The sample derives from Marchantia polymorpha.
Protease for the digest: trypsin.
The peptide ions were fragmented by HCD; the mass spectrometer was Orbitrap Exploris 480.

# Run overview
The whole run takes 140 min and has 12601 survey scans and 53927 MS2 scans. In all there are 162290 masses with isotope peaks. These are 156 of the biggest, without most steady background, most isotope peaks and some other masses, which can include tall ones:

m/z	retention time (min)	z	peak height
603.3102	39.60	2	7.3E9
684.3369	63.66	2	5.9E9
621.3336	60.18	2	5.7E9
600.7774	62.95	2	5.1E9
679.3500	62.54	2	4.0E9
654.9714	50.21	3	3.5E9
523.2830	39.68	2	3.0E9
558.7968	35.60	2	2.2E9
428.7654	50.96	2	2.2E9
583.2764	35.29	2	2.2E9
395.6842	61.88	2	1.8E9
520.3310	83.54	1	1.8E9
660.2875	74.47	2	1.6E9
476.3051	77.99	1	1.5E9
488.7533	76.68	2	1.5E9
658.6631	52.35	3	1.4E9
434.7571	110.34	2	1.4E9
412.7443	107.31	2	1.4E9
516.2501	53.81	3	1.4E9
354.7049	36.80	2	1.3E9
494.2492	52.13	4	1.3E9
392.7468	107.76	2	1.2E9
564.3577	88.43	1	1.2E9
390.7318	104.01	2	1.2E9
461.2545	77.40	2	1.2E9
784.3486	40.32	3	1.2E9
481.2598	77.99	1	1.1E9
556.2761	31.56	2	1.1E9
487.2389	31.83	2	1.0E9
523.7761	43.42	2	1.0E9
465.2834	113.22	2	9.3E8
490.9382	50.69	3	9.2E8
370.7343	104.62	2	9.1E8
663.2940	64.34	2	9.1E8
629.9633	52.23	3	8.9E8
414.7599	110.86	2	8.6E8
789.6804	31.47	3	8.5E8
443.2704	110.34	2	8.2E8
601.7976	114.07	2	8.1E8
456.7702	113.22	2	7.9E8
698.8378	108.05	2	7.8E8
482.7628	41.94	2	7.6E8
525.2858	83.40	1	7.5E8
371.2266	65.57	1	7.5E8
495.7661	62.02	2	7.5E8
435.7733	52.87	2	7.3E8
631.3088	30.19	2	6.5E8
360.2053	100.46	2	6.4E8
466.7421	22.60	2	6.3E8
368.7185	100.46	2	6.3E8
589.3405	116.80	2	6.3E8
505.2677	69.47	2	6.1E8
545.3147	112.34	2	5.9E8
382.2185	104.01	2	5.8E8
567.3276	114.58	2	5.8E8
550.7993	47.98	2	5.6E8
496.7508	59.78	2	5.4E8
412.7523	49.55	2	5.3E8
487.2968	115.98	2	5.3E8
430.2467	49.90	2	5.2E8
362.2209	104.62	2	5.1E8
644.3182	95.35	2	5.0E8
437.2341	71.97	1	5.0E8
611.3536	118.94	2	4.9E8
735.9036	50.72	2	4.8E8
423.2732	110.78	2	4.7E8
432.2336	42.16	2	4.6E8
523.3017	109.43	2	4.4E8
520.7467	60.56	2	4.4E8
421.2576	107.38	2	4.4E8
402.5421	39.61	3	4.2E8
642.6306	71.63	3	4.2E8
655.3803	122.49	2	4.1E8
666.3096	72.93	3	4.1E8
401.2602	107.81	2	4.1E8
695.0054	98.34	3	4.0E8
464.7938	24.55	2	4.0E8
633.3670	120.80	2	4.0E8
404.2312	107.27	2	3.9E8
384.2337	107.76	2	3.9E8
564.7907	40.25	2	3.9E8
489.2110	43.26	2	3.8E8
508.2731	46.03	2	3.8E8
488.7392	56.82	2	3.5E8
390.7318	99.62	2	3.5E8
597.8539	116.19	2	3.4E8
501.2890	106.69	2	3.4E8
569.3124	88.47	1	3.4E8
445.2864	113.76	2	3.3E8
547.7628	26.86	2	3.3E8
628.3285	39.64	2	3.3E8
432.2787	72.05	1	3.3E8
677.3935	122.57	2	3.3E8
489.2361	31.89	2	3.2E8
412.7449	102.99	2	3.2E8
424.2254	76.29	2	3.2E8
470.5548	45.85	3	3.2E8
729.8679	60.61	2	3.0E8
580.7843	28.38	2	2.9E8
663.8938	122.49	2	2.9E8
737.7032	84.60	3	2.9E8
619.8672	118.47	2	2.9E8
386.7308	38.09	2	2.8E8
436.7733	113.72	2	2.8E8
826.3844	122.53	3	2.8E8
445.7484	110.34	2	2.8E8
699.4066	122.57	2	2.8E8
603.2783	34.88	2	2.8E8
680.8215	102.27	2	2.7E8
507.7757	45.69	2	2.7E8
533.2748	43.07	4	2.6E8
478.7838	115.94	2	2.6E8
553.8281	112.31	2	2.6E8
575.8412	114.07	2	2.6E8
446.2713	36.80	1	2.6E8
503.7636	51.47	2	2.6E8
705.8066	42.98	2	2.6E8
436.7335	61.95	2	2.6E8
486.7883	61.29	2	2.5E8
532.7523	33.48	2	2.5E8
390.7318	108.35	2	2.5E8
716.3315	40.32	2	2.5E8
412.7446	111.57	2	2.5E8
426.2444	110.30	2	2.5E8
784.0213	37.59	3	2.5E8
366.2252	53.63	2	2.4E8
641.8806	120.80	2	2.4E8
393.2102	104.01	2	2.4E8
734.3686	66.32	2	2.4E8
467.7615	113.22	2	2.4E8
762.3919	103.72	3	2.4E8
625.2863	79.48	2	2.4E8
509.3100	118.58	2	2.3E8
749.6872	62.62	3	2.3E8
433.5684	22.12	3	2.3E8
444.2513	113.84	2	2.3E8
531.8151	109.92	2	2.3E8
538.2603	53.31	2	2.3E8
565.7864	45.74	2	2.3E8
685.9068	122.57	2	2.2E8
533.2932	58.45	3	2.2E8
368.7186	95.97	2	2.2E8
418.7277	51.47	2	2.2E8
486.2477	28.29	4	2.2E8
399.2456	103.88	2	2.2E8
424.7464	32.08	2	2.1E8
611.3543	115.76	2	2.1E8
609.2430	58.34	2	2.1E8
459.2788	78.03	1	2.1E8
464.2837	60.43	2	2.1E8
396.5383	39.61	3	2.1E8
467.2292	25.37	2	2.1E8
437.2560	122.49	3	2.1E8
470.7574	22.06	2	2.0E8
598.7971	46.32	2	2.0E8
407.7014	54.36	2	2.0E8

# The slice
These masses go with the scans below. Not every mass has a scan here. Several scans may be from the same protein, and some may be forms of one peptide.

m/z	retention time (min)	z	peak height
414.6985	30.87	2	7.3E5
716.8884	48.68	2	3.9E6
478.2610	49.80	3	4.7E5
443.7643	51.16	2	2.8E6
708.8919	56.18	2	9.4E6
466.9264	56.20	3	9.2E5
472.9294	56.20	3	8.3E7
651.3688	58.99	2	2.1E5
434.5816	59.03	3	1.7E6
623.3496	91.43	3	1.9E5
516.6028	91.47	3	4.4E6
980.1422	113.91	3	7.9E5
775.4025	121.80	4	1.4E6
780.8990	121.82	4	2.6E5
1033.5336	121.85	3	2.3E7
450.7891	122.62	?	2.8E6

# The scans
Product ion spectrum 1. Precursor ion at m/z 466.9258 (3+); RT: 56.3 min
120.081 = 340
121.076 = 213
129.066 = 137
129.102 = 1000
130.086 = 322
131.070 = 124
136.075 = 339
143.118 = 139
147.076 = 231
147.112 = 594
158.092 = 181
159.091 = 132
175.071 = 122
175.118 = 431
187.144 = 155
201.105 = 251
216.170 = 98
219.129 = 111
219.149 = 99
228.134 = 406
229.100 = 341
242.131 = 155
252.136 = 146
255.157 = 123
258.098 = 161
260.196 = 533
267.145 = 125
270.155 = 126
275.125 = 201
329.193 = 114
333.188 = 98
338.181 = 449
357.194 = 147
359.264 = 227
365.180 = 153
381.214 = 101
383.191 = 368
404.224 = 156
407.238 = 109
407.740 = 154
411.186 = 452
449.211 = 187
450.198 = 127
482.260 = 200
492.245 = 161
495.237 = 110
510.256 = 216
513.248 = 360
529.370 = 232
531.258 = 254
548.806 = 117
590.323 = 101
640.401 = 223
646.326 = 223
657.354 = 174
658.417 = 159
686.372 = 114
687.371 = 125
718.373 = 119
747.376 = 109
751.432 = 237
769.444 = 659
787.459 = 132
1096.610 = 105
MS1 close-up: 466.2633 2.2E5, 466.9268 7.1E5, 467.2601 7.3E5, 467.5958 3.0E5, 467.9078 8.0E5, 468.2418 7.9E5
Peaks accounted for: nothing assigned
Peptide call: no peptide assigned

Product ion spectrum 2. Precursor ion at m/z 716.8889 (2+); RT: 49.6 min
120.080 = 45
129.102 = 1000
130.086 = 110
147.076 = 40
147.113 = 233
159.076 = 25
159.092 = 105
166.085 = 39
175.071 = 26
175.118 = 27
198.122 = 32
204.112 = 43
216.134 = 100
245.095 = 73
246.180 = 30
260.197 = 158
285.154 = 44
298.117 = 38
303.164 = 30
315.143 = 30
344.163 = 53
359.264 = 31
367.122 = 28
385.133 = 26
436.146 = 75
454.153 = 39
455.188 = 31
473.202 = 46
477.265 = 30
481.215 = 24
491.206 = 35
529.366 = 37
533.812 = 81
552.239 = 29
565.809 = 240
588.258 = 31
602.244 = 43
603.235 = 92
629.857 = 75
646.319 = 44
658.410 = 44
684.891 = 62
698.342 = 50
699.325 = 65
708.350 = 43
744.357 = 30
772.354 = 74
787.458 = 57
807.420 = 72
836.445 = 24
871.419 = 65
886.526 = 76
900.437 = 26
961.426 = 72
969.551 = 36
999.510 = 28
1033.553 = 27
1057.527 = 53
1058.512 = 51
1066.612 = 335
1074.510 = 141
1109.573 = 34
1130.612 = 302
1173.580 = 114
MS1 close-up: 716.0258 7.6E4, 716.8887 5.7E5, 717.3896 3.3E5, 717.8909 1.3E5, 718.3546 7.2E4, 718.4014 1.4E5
Peaks accounted for: y1 +K 147.113 | y2 +I 260.197 | y3 +V 359.264 | y5 +GL 529.366 | y6 +E 658.410 | y7 +E 787.458 | y8 +V 886.526 | y9 +M[Oxidation] 1033.553 | y10 +P 1130.612 | y10²⁺ 565.809 | y11²⁺ +K 629.857 | b2 +SS 175.071 | b3 +K 303.164 | b6 +PM[Oxidation]V 646.319 | b9 +EEG 961.426 | b9²⁺ 481.215 | b10 +L 1074.510 | b11 +V 1173.580 | y1-H2O 129.102 | y1-NH3 130.086 | y10-CH4SO 1066.612 | y10-CH4SO²⁺ 533.812 | b3-H2O 285.154 | a2 147.076 | parent-CH4SO²⁺ 684.891 | internal PM[Oxidation]V 344.163 | internal PM[Oxidation]VE 473.202 | internal PM[Oxidation]VEE 602.244
Peptide call: SSKPM[Oxidation]VEEGLVIK
Reliability: very high

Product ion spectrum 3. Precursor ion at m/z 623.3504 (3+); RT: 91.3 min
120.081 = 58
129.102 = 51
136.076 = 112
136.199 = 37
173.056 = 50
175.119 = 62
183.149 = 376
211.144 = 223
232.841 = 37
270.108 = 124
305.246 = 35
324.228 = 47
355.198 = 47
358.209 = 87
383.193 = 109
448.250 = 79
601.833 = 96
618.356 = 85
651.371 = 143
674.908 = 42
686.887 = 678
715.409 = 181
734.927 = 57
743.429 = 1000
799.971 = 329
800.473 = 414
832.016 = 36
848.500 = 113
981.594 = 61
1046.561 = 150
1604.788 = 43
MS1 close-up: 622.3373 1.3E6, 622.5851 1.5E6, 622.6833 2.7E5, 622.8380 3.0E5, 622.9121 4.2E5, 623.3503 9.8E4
Peaks accounted for: y1 +R 175.119 | y4 +VSS 448.250 | y6 +GI 618.356 | y7 +P 715.409 | y7²⁺ 358.209 | y10 +PSF 1046.561 | y11²⁺ +R 601.833 | y12²⁺ +V 651.371 | y13²⁺ +A 686.887 | y14²⁺ +I 743.429 | y15²⁺ +L 799.971 | y16²⁺ +P 848.500 | b2 +GD 173.056 | b3 +P 270.108 | b4 +L 383.193 | a4 355.198 | internal PL-CO 183.149 | internal PL 211.144 | internal PLI 324.228 | Imm-F 120.081 | y15²⁺ iso1 800.473
Peptide call: GDPLIAVRPSFPGIVSSR
Reliability: very high

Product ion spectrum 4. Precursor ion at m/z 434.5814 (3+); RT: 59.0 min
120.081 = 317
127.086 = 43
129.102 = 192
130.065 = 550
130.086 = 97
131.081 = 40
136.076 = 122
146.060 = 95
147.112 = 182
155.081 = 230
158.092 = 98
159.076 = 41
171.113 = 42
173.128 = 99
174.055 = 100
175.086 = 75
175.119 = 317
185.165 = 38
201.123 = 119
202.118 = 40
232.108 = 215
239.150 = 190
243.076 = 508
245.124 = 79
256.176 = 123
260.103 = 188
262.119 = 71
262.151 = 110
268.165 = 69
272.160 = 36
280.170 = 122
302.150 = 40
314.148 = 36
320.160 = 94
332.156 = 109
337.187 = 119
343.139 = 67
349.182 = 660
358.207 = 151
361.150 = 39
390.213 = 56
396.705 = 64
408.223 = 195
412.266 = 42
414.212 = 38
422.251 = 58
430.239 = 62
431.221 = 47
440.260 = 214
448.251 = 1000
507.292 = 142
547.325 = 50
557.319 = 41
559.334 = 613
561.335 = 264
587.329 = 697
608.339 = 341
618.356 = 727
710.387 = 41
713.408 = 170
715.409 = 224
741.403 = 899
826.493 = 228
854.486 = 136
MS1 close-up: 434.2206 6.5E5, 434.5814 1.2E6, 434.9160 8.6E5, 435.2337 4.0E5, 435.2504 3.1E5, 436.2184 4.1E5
Relative to scan 3, this peptide measures about 566.31 Da lighter. Shared peaks include that scan's y1, y4, y6, y7 and y7²⁺.
Peaks accounted for: y1 +R 175.119 | y2 +S 262.151 | y3 +S 349.182 | y4 +V 448.251 | y5 +I 561.335 | y6 +G 618.356 | y7 +P 715.409 | y7²⁺ 358.207 | b2 +VR 256.176 | b4 +PS 440.260 | b5 +F 587.329 | b7 +PG 741.403 | b8 +I 854.486 | y1-NH3 158.092 | y2-NH3 245.124 | y3-NH3 332.156 | y4-H2O 430.239 | y4-NH3 431.221 | b2-NH3 239.150 | b2-NH3²⁺ 120.081 | b4-H2O 422.251 | a4 412.266 | a5 559.334 | a7 713.408 | a8 826.493 | internal PG-CO 127.086 | internal PG 155.081 | internal GI 171.113 | internal PGI 268.165 | internal FPG 302.150
Peptide call: VRPSFPGIVSSR
Reliability: very high

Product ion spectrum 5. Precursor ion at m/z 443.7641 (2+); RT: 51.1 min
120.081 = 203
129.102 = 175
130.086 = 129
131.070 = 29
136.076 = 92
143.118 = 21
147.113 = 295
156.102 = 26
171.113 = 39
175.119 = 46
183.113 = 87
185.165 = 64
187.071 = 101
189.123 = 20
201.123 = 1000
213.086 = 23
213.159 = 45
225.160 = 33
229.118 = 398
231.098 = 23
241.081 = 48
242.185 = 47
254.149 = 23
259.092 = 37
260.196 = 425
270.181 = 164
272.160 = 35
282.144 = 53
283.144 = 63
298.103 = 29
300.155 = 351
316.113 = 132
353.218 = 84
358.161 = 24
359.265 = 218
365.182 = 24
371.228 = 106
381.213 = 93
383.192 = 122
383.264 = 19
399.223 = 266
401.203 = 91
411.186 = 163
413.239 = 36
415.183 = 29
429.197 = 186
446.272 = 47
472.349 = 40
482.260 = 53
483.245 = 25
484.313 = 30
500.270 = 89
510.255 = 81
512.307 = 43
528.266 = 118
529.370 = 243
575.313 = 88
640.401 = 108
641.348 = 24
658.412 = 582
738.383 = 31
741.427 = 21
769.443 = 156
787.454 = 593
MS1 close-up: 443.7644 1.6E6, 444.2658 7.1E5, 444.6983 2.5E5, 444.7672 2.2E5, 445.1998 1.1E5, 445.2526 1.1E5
Against scan 2, this peptide measures about 546.25 Da lighter. Shared peaks include that scan's y1, y2, y3, y5, y6 and y7. Shifted by that mass: that scan's b9 to 415.183 (b4 here), b10 to 528.266 (b5 here).
Peaks accounted for: y1 +K 147.113 | y2 +I 260.196 | y3 +V 359.265 | y4 +L 472.349 | y5 +G 529.370 | y6 +E 658.412 | y7 +E 787.454 | b2 +VE 229.118 | b3 +E 358.161 | b4 +G 415.183 | b5 +L 528.266 | y1-H2O 129.102 | y1-NH3 130.086 | y2-H2O 242.185 | y6-H2O 640.401 | y7-H2O 769.443 | b5-H2O 510.255 | a2 201.123 | a5 500.270 | internal GL-CO 143.118 | internal GL 171.113 | internal LV-CO 185.165 | internal EG 187.071 | internal LV 213.159 | internal EE-CO 231.098 | internal EE-H2O 241.081 | internal EE 259.092 | internal GLV 270.181 | internal EGL-H2O 282.144 | internal EEG-H2O 298.103 | internal EGL 300.155 | internal EEG 316.113 | internal GLVI 383.264 | internal EGLV 399.223 | internal EEGL 429.197
Peptide call: VEEGLVIK
Reliability: very high

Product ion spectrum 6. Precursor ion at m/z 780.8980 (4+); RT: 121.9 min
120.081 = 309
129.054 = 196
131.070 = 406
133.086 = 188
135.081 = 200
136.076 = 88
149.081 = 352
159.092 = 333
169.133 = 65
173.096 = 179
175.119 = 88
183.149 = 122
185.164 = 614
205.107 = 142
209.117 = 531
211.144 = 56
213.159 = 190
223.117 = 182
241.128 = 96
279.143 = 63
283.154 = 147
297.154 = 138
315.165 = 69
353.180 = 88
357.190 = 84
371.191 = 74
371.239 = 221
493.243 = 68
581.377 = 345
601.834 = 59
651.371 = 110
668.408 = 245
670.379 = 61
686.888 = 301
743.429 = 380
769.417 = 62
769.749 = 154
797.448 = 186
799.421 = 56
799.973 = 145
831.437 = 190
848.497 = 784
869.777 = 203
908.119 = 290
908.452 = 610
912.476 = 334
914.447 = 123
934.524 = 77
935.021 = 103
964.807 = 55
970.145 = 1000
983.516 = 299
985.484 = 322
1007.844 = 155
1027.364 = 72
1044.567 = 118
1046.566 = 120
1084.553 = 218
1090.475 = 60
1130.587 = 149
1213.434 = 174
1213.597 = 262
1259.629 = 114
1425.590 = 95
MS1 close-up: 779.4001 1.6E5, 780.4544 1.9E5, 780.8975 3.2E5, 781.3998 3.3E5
Peaks accounted for: nothing assigned
Peptide call: unidentified

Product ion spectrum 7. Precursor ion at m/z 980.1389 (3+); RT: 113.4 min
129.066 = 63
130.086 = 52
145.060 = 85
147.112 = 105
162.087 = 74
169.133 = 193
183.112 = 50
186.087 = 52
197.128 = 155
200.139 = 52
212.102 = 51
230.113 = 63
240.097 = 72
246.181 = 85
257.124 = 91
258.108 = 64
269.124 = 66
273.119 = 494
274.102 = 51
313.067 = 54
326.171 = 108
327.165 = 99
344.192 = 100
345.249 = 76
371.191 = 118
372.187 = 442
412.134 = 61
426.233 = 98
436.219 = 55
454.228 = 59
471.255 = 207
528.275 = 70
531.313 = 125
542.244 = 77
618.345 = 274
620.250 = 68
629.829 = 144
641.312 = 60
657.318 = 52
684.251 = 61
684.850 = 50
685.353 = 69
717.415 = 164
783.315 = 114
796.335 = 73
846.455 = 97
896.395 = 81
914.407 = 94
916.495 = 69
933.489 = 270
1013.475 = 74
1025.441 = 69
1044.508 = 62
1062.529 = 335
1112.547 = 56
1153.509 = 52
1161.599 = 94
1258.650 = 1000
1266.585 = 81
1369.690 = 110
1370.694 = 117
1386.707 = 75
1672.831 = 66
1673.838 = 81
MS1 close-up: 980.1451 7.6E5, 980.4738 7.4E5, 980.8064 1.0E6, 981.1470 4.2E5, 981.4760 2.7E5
Peaks accounted for: y1 +K 147.112 | y2 +V 246.181 | y3 +V 345.249 | y5 +GE 531.313 | y6 +S 618.345 | y7 +V 717.415 | y8 +E 846.455 | y9 +S 933.489 | y10 +E 1062.529 | y11 +V 1161.599 | y12 +P 1258.650 | y12²⁺ 629.829 | y13 +Q 1386.707 | y16 +GTQ 1672.831 | b2 +SG 145.060 | b3 +Q 273.119 | b4 +V 372.187 | b5 +V 471.255 | b6 +C[Methylthio] 620.250 | b7 +Y 783.315 | b8 +L 896.395 | b9 +E 1025.441 | b10 +Q 1153.509 | b11 +L 1266.585 | y1-NH3 130.086 | y13-NH3 1369.690 | y13-H2O²⁺ 684.850 | b5-NH3 454.228 | a4 344.192 | internal PV-CO 169.133 | internal GQ 186.087 | internal PV 197.128 | internal TQ-H2O 212.102 | internal TQ 230.113 | internal EQ-H2O 240.097 | internal QQ 257.124 | internal EQ 258.108 | internal SGE 274.102 | internal C[Methylthio]Y 313.067 | internal PVE 326.171 | internal LEQ 371.191 | internal VC[Methylthio]Y 412.134 | internal PVESE 542.244 | internal PVESEV 641.312 | y13-H2O²⁺ iso1 685.353 | y13-NH3 iso1 1370.694 | y16 iso1 1673.838
Peptide call: SGQVVC[Methylthio]YLEQLGTQQPVESEVSGEVVK
Reliability: very high

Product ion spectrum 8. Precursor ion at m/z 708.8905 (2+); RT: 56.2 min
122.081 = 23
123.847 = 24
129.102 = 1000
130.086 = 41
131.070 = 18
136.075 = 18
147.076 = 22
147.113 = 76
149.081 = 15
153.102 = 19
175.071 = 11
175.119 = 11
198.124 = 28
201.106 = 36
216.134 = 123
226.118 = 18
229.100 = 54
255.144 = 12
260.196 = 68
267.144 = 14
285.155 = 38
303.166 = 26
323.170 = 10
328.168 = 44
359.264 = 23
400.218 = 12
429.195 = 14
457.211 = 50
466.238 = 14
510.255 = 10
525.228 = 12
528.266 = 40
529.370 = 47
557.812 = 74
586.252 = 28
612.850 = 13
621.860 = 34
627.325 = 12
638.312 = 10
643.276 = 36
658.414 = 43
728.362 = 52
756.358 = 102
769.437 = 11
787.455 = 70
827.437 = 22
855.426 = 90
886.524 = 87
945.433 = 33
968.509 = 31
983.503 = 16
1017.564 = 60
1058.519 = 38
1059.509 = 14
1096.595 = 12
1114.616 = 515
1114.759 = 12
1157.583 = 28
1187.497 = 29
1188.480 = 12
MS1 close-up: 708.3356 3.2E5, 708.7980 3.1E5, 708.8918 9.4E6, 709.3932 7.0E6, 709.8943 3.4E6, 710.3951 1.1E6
Against scan 2, this peptide measures about 16.00 Da lighter. Shared peaks include that scan's b3, y1, y2, y3, y5, y6, y7 and y8. Moved by the same mass: scan 2's b9 to 945.433, b10 to 1058.519, b11 to 1157.583, y9 to 1017.564, y10 to 1114.616.
Peaks accounted for: y1 +K 147.113 | y2 +I 260.196 | y3 +V 359.264 | y5 +GL 529.370 | y6 +E 658.414 | y7 +E 787.455 | y8 +V 886.524 | y9 +M 1017.564 | y10 +P 1114.616 | y10²⁺ 557.812 | y11²⁺ +K 621.860 | b2 +SS 175.071 | b3 +K 303.166 | b4 +P 400.218 | b9 945.433 | b10 +L 1058.519 | b11 +V 1157.583 | y1-H2O 129.102 | y1-NH3 130.086 | y7-H2O 769.437 | y11-H2O²⁺ 612.850 | b3-H2O 285.155 | b12-NH3²⁺ 627.325 | a2 147.076 | internal SK-H2O 198.124 | internal PM-CO 201.106 | internal SK 216.134 | internal PM 229.100 | internal PMV 328.168 | internal EEGL 429.195 | internal PMVE 457.211 | internal PMVEE 586.252 | internal PMVEEG 643.276
Peptide call: SSKPMVEEGLVIK
Reliability: very high

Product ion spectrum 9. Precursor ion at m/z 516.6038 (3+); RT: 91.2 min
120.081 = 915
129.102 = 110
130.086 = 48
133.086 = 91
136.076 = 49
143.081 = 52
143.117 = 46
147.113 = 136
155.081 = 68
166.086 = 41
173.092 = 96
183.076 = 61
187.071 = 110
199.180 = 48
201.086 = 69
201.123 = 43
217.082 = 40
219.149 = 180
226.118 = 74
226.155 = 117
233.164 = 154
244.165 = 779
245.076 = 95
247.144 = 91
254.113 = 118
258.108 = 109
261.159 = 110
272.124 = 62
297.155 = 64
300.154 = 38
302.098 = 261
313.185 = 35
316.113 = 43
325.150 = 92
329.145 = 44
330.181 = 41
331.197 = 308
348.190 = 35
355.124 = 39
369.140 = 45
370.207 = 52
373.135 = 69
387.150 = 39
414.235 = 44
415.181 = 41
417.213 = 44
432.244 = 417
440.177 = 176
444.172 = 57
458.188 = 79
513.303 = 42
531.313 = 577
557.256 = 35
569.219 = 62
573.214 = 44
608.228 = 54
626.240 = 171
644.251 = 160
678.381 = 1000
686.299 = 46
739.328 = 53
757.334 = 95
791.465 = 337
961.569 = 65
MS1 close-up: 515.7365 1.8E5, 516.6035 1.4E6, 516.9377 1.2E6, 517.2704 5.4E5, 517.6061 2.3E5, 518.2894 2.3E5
Peaks accounted for: y1 +K 147.113 | y2 +P 244.165 | y3 +S 331.197 | y4 +T 432.244 | y5 +V 531.313 | y6 +F 678.381 | y7 +L 791.465 | y9 +GL 961.569 | b2 +EA 201.086 | b3 +A 272.124 | b5 +AD 458.188 | b7 +EG 644.251 | b8 +L 757.334 | y1-H2O 129.102 | y1-NH3 130.086 | y2-H2O 226.155 | y3-H2O 313.185 | y4-H2O 414.235 | y5-H2O 513.303 | b2-H2O 183.076 | b3-H2O 254.113 | b4-H2O 325.150 | b5-H2O 440.177 | b6-H2O 569.219 | b7-H2O 626.240 | b8-H2O 739.328 | a2 173.092 | internal AA 143.081 | internal AD 187.071 | internal VT 201.123 | internal DE-CO 217.082 | internal FV-CO 219.149 | internal LF-CO 233.164 | internal DE 245.076 | internal FV 247.144 | internal AAD 258.108 | internal LF 261.159 | internal EGL 300.154 | internal DEG 302.098 | internal ADE 316.113 | internal AAAD 329.145 | internal FVT-H2O 330.181 | internal FVT 348.190 | internal ADEG 373.135 | internal AADE 387.150 | internal DEGL 415.181 | Imm-F 120.081
Peptide call: EAAADEGLLFVTSPK
Reliability: very high

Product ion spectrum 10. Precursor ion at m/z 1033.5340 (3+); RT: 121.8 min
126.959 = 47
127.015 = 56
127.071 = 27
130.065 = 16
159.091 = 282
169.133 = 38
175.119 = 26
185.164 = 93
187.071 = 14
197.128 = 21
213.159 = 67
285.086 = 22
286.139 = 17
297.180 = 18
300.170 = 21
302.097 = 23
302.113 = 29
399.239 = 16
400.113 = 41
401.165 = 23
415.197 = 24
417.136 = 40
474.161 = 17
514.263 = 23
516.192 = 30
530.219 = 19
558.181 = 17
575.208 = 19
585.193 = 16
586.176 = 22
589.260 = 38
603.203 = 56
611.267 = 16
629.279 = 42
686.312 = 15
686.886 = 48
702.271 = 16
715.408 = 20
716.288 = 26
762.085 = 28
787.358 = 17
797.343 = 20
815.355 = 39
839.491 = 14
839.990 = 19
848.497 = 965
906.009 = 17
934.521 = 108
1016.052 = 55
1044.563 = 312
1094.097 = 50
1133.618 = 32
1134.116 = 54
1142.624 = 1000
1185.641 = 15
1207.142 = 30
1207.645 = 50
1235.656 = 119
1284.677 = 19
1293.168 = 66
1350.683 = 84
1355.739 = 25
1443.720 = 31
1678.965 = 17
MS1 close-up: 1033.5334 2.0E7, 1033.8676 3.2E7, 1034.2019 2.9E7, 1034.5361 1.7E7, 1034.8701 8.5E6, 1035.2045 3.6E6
Relative to scan 3, the neutral mass is about 1230.55 Da heavier. Recurring here: scan 3's y1, y7, y13²⁺ and y16²⁺.
Peaks accounted for: y1 +R 175.119 | y7 715.408 | y13²⁺ 686.886 | y16²⁺ +PLI 848.497 | y17²⁺ +D 906.009 | y18²⁺ +G 934.521 | y19²⁺ +Y 1016.052 | y20²⁺ +G 1044.563 | y21²⁺ +V 1094.097 | y22²⁺ +P 1142.624 | y23²⁺ +E 1207.142 | y24²⁺ +G 1235.656 | y25²⁺ +D 1293.168 | y26²⁺ +D 1350.683 | y27²⁺ +W 1443.720 | b2 +VL 213.159 | b3 +W 399.239 | b4 +D 514.263 | b6 +DG 686.312 | b7 +E 815.355 | y11-NH3 1185.641 | y13-NH3 1355.739 | y16-NH3 1678.965 | y16-H2O²⁺ 839.491 | y16-NH3²⁺ 839.990 | y22-H2O²⁺ 1133.618 | y22-NH3²⁺ 1134.116 | b7-H2O 797.343 | a2 185.164 | a7 787.358 | internal PV-CO 169.133 | internal GE 187.071 | internal PV 197.128 | internal LW 300.170 | internal DGE 302.097 | internal WD 302.113 | internal LWD 415.197 | internal WDDG 474.161 | internal LWDD 530.219 | internal PVGYGD 589.260 | Imm-W 159.091 | y23²⁺ iso1 1207.645
Peptide call: VLWDDGEPVGYGDPLIAVRPSFPGIVSSR
Reliability: very high

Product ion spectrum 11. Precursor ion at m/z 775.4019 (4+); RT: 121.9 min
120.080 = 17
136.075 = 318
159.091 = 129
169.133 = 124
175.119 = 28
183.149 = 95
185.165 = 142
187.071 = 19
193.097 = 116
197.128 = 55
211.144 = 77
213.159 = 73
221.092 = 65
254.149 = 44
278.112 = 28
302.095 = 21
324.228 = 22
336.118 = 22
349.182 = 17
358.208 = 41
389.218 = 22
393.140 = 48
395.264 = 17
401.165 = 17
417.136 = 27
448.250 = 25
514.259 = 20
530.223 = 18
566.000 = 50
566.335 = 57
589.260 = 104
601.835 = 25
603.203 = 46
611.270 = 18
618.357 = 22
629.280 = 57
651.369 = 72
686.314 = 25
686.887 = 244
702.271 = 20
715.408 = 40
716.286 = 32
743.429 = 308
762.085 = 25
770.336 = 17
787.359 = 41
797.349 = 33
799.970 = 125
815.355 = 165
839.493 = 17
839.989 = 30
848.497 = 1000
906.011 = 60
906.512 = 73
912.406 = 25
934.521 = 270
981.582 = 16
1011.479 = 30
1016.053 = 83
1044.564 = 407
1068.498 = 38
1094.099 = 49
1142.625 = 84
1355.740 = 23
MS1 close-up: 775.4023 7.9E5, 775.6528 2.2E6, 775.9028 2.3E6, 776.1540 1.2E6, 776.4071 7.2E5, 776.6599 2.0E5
The same neutral mass as scan 10, at another charge and at about the same time. Shared peaks include that scan's y13²⁺, y16²⁺, y17²⁺, y18²⁺, y19²⁺, y20²⁺, y21²⁺ and y22²⁺.
Peaks accounted for: y1 +R 175.119 | y3 +SS 349.182 | y4 +V 448.250 | y6 +GI 618.357 | y7 +P 715.408 | y7²⁺ 358.208 | y11²⁺ 601.835 | y12²⁺ +V 651.369 | y13²⁺ +A 686.887 | y14²⁺ +I 743.429 | y15²⁺ +L 799.970 | y16²⁺ +P 848.497 | y16³⁺ 566.000 | y17²⁺ +D 906.011 | y18²⁺ +G 934.521 | y19²⁺ +Y 1016.053 | y20²⁺ +G 1044.564 | y21²⁺ +V 1094.099 | y22²⁺ +P 1142.625 | y22³⁺ 762.085 | b2 +VL 213.159 | b6 686.314 | b7 +E 815.355 | b8 +P 912.406 | b9 +V 1011.479 | b10 +G 1068.498 | y13-NH3 1355.740 | y16-H2O²⁺ 839.493 | y16-NH3²⁺ 839.989 | b7-H2O 797.349 | a2 185.165 | a7 787.359 | internal PV-CO 169.133 | internal PL-CO 183.149 | internal GE 187.071 | internal GY-CO 193.097 | internal PV 197.128 | internal PL 211.144 | internal GY 221.092 | internal PVG 254.149 | internal GYG 278.112 | internal PLI 324.228 | internal YGD 336.118 | internal GYGD 393.140 | internal PLIA 395.264 | internal LWDD 530.223 | internal PVGYGD 589.260 | Imm-F 120.080 | Imm-Y 136.075 | Imm-W 159.091 | y16³⁺ iso1 566.335 | y17²⁺ iso1 906.512
Peptide call: VLWDDGEPVGYGDPLIAVRPSFPGIVSSR
Reliability: very high

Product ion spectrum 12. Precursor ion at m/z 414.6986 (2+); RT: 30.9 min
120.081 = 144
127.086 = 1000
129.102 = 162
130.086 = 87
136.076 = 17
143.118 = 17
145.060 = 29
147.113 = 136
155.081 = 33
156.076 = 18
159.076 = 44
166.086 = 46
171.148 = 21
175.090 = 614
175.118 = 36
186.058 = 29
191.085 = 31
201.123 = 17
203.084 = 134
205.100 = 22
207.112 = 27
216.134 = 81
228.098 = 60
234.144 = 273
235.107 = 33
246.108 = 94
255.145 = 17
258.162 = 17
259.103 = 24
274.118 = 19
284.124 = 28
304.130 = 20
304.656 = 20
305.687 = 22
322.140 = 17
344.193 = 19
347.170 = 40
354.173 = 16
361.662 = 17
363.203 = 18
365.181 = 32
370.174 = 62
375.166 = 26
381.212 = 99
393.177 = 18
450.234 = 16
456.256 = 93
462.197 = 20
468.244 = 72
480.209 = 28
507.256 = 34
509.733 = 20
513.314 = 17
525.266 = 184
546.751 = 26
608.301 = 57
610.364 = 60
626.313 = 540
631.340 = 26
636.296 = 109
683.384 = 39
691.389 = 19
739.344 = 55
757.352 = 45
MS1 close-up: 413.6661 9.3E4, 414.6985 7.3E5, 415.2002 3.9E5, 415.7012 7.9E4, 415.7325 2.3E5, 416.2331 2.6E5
Peaks accounted for: y1 +K 147.113 | y2 +S 234.144 | y3 +F 381.212 | y4 +S 468.244 | y5 +G 525.266 | y6 +T 626.313 | y7 +M 757.352 | b2 +AM 203.084 | b3 +T 304.130 | y1-H2O 129.102 | y1-NH3 130.086 | y2-H2O 216.134 | y3-H2O 363.203 | y4-H2O 450.234 | y5-H2O 507.256 | y6-H2O 608.301 | y6-H2O²⁺ 304.656 | y7-H2O 739.344 | y7-H2O²⁺ 370.174 | a2 175.090 | internal GS 145.060 | internal TG 159.076 | internal SF-CO 207.112 | internal TGS-H2O 228.098 | internal SF 235.107 | internal TGS 246.108 | internal SFS 322.140 | internal TGSF 393.177 | Imm-F 120.081
Peptide call: AMTGSFSK
Reliability: very high

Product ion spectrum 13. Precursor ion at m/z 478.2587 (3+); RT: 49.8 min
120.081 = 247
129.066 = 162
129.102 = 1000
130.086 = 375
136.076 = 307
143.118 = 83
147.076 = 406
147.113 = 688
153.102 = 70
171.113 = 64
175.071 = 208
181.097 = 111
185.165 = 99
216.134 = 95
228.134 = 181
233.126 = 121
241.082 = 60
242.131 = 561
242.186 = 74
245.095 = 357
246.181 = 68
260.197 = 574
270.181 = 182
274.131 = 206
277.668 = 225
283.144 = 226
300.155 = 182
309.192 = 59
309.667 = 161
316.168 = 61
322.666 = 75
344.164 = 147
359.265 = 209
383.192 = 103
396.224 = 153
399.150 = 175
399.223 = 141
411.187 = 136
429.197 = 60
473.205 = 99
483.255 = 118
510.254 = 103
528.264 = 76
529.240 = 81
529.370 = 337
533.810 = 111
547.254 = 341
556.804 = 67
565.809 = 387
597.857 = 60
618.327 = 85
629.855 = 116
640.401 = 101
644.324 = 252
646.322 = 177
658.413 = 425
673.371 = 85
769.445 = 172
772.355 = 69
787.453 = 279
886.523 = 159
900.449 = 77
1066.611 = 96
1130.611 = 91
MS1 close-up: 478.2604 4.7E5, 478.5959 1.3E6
Same neutral mass as scan 2, in a different charge state and at about the same time. Recurring here: that scan's y3, y5, y6, y7, y8, y10, y10²⁺ and y11²⁺.
Peaks accounted for: y1 +K 147.113 | y2 +I 260.197 | y3 +V 359.265 | y5 +GL 529.370 | y6 +E 658.413 | y7 +E 787.453 | y8 +V 886.523 | y10 +PM[Oxidation] 1130.611 | y10²⁺ 565.809 | y11²⁺ +K 629.855 | y12²⁺ +S 673.371 | b2 +SS 175.071 | b5 +KPM[Oxidation] 547.254 | b5²⁺ 274.131 | b6 +V 646.322 | y1-H2O 129.102 | y1-NH3 130.086 | y2-H2O 242.186 | y6-H2O 640.401 | y7-H2O 769.445 | y10-CH4SO 1066.611 | y10-CH4SO²⁺ 533.810 | y10-H2O²⁺ 556.804 | y11-CH4SO²⁺ 597.857 | b4-NH3 383.192 | b5-CH4SO 483.255 | b5-H2O 529.240 | a2 147.076 | a6 618.327 | internal GL-CO 143.118 | internal GL 171.113 | internal SK 216.134 | internal PM[Oxidation] 245.095 | internal GLV 270.181 | internal EGL 300.155 | internal PM[Oxidation]V 344.164 | internal EGLV 399.223 | internal EEGL 429.197 | internal PM[Oxidation]VE 473.205
Peptide call: SSKPM[Oxidation]VEEGLVIK
Reliability: high

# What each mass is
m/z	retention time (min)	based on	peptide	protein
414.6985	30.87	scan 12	AMTGSFSK	Lipoyl-binding domain-containing protein (A0A176VWN7)
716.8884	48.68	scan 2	SSKPM[Oxidation]VEEGLVIK	Lipoyl-binding domain-containing protein (A0A176VWN7)
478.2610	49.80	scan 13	SSKPM[Oxidation]VEEGLVIK	Lipoyl-binding domain-containing protein (A0A176VWN7)
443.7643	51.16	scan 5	VEEGLVIK	Lipoyl-binding domain-containing protein (A0A176VWN7)
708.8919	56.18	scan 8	SSKPMVEEGLVIK	Lipoyl-binding domain-containing protein (A0A176VWN7)
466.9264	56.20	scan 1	unknown	-
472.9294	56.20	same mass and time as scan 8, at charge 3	SSKPMVEEGLVIK	Lipoyl-binding domain-containing protein (A0A176VWN7)
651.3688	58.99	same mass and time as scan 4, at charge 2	VRPSFPGIVSSR	Lipoyl-binding domain-containing protein (A0A176VWN7)
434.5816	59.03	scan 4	VRPSFPGIVSSR	Lipoyl-binding domain-containing protein (A0A176VWN7)
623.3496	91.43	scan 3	GDPLIAVRPSFPGIVSSR	Lipoyl-binding domain-containing protein (A0A176VWN7)
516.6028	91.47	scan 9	EAAADEGLLFVTSPK	Lipoyl-binding domain-containing protein (A0A176VWN7)
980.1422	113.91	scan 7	SGQVVC[Methylthio]YLEQLGTQQPVESEVSGEVVK	Lipoyl-binding domain-containing protein (A0A176VWN7)
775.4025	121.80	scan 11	VLWDDGEPVGYGDPLIAVRPSFPGIVSSR	Lipoyl-binding domain-containing protein (A0A176VWN7)
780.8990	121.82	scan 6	unknown	-
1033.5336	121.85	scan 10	VLWDDGEPVGYGDPLIAVRPSFPGIVSSR	Lipoyl-binding domain-containing protein (A0A176VWN7)
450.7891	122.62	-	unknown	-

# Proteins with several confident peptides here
- Scans 2, 3, 4, 5, 7, 8, 9, 10, 11, 12 and 13: 8 peptides of Lipoyl-binding domain-containing protein (AXG93_2210s1080, A0A176VWN7). These scans cover residues 175-182, 191-205 and 219-287 of its 292 residues.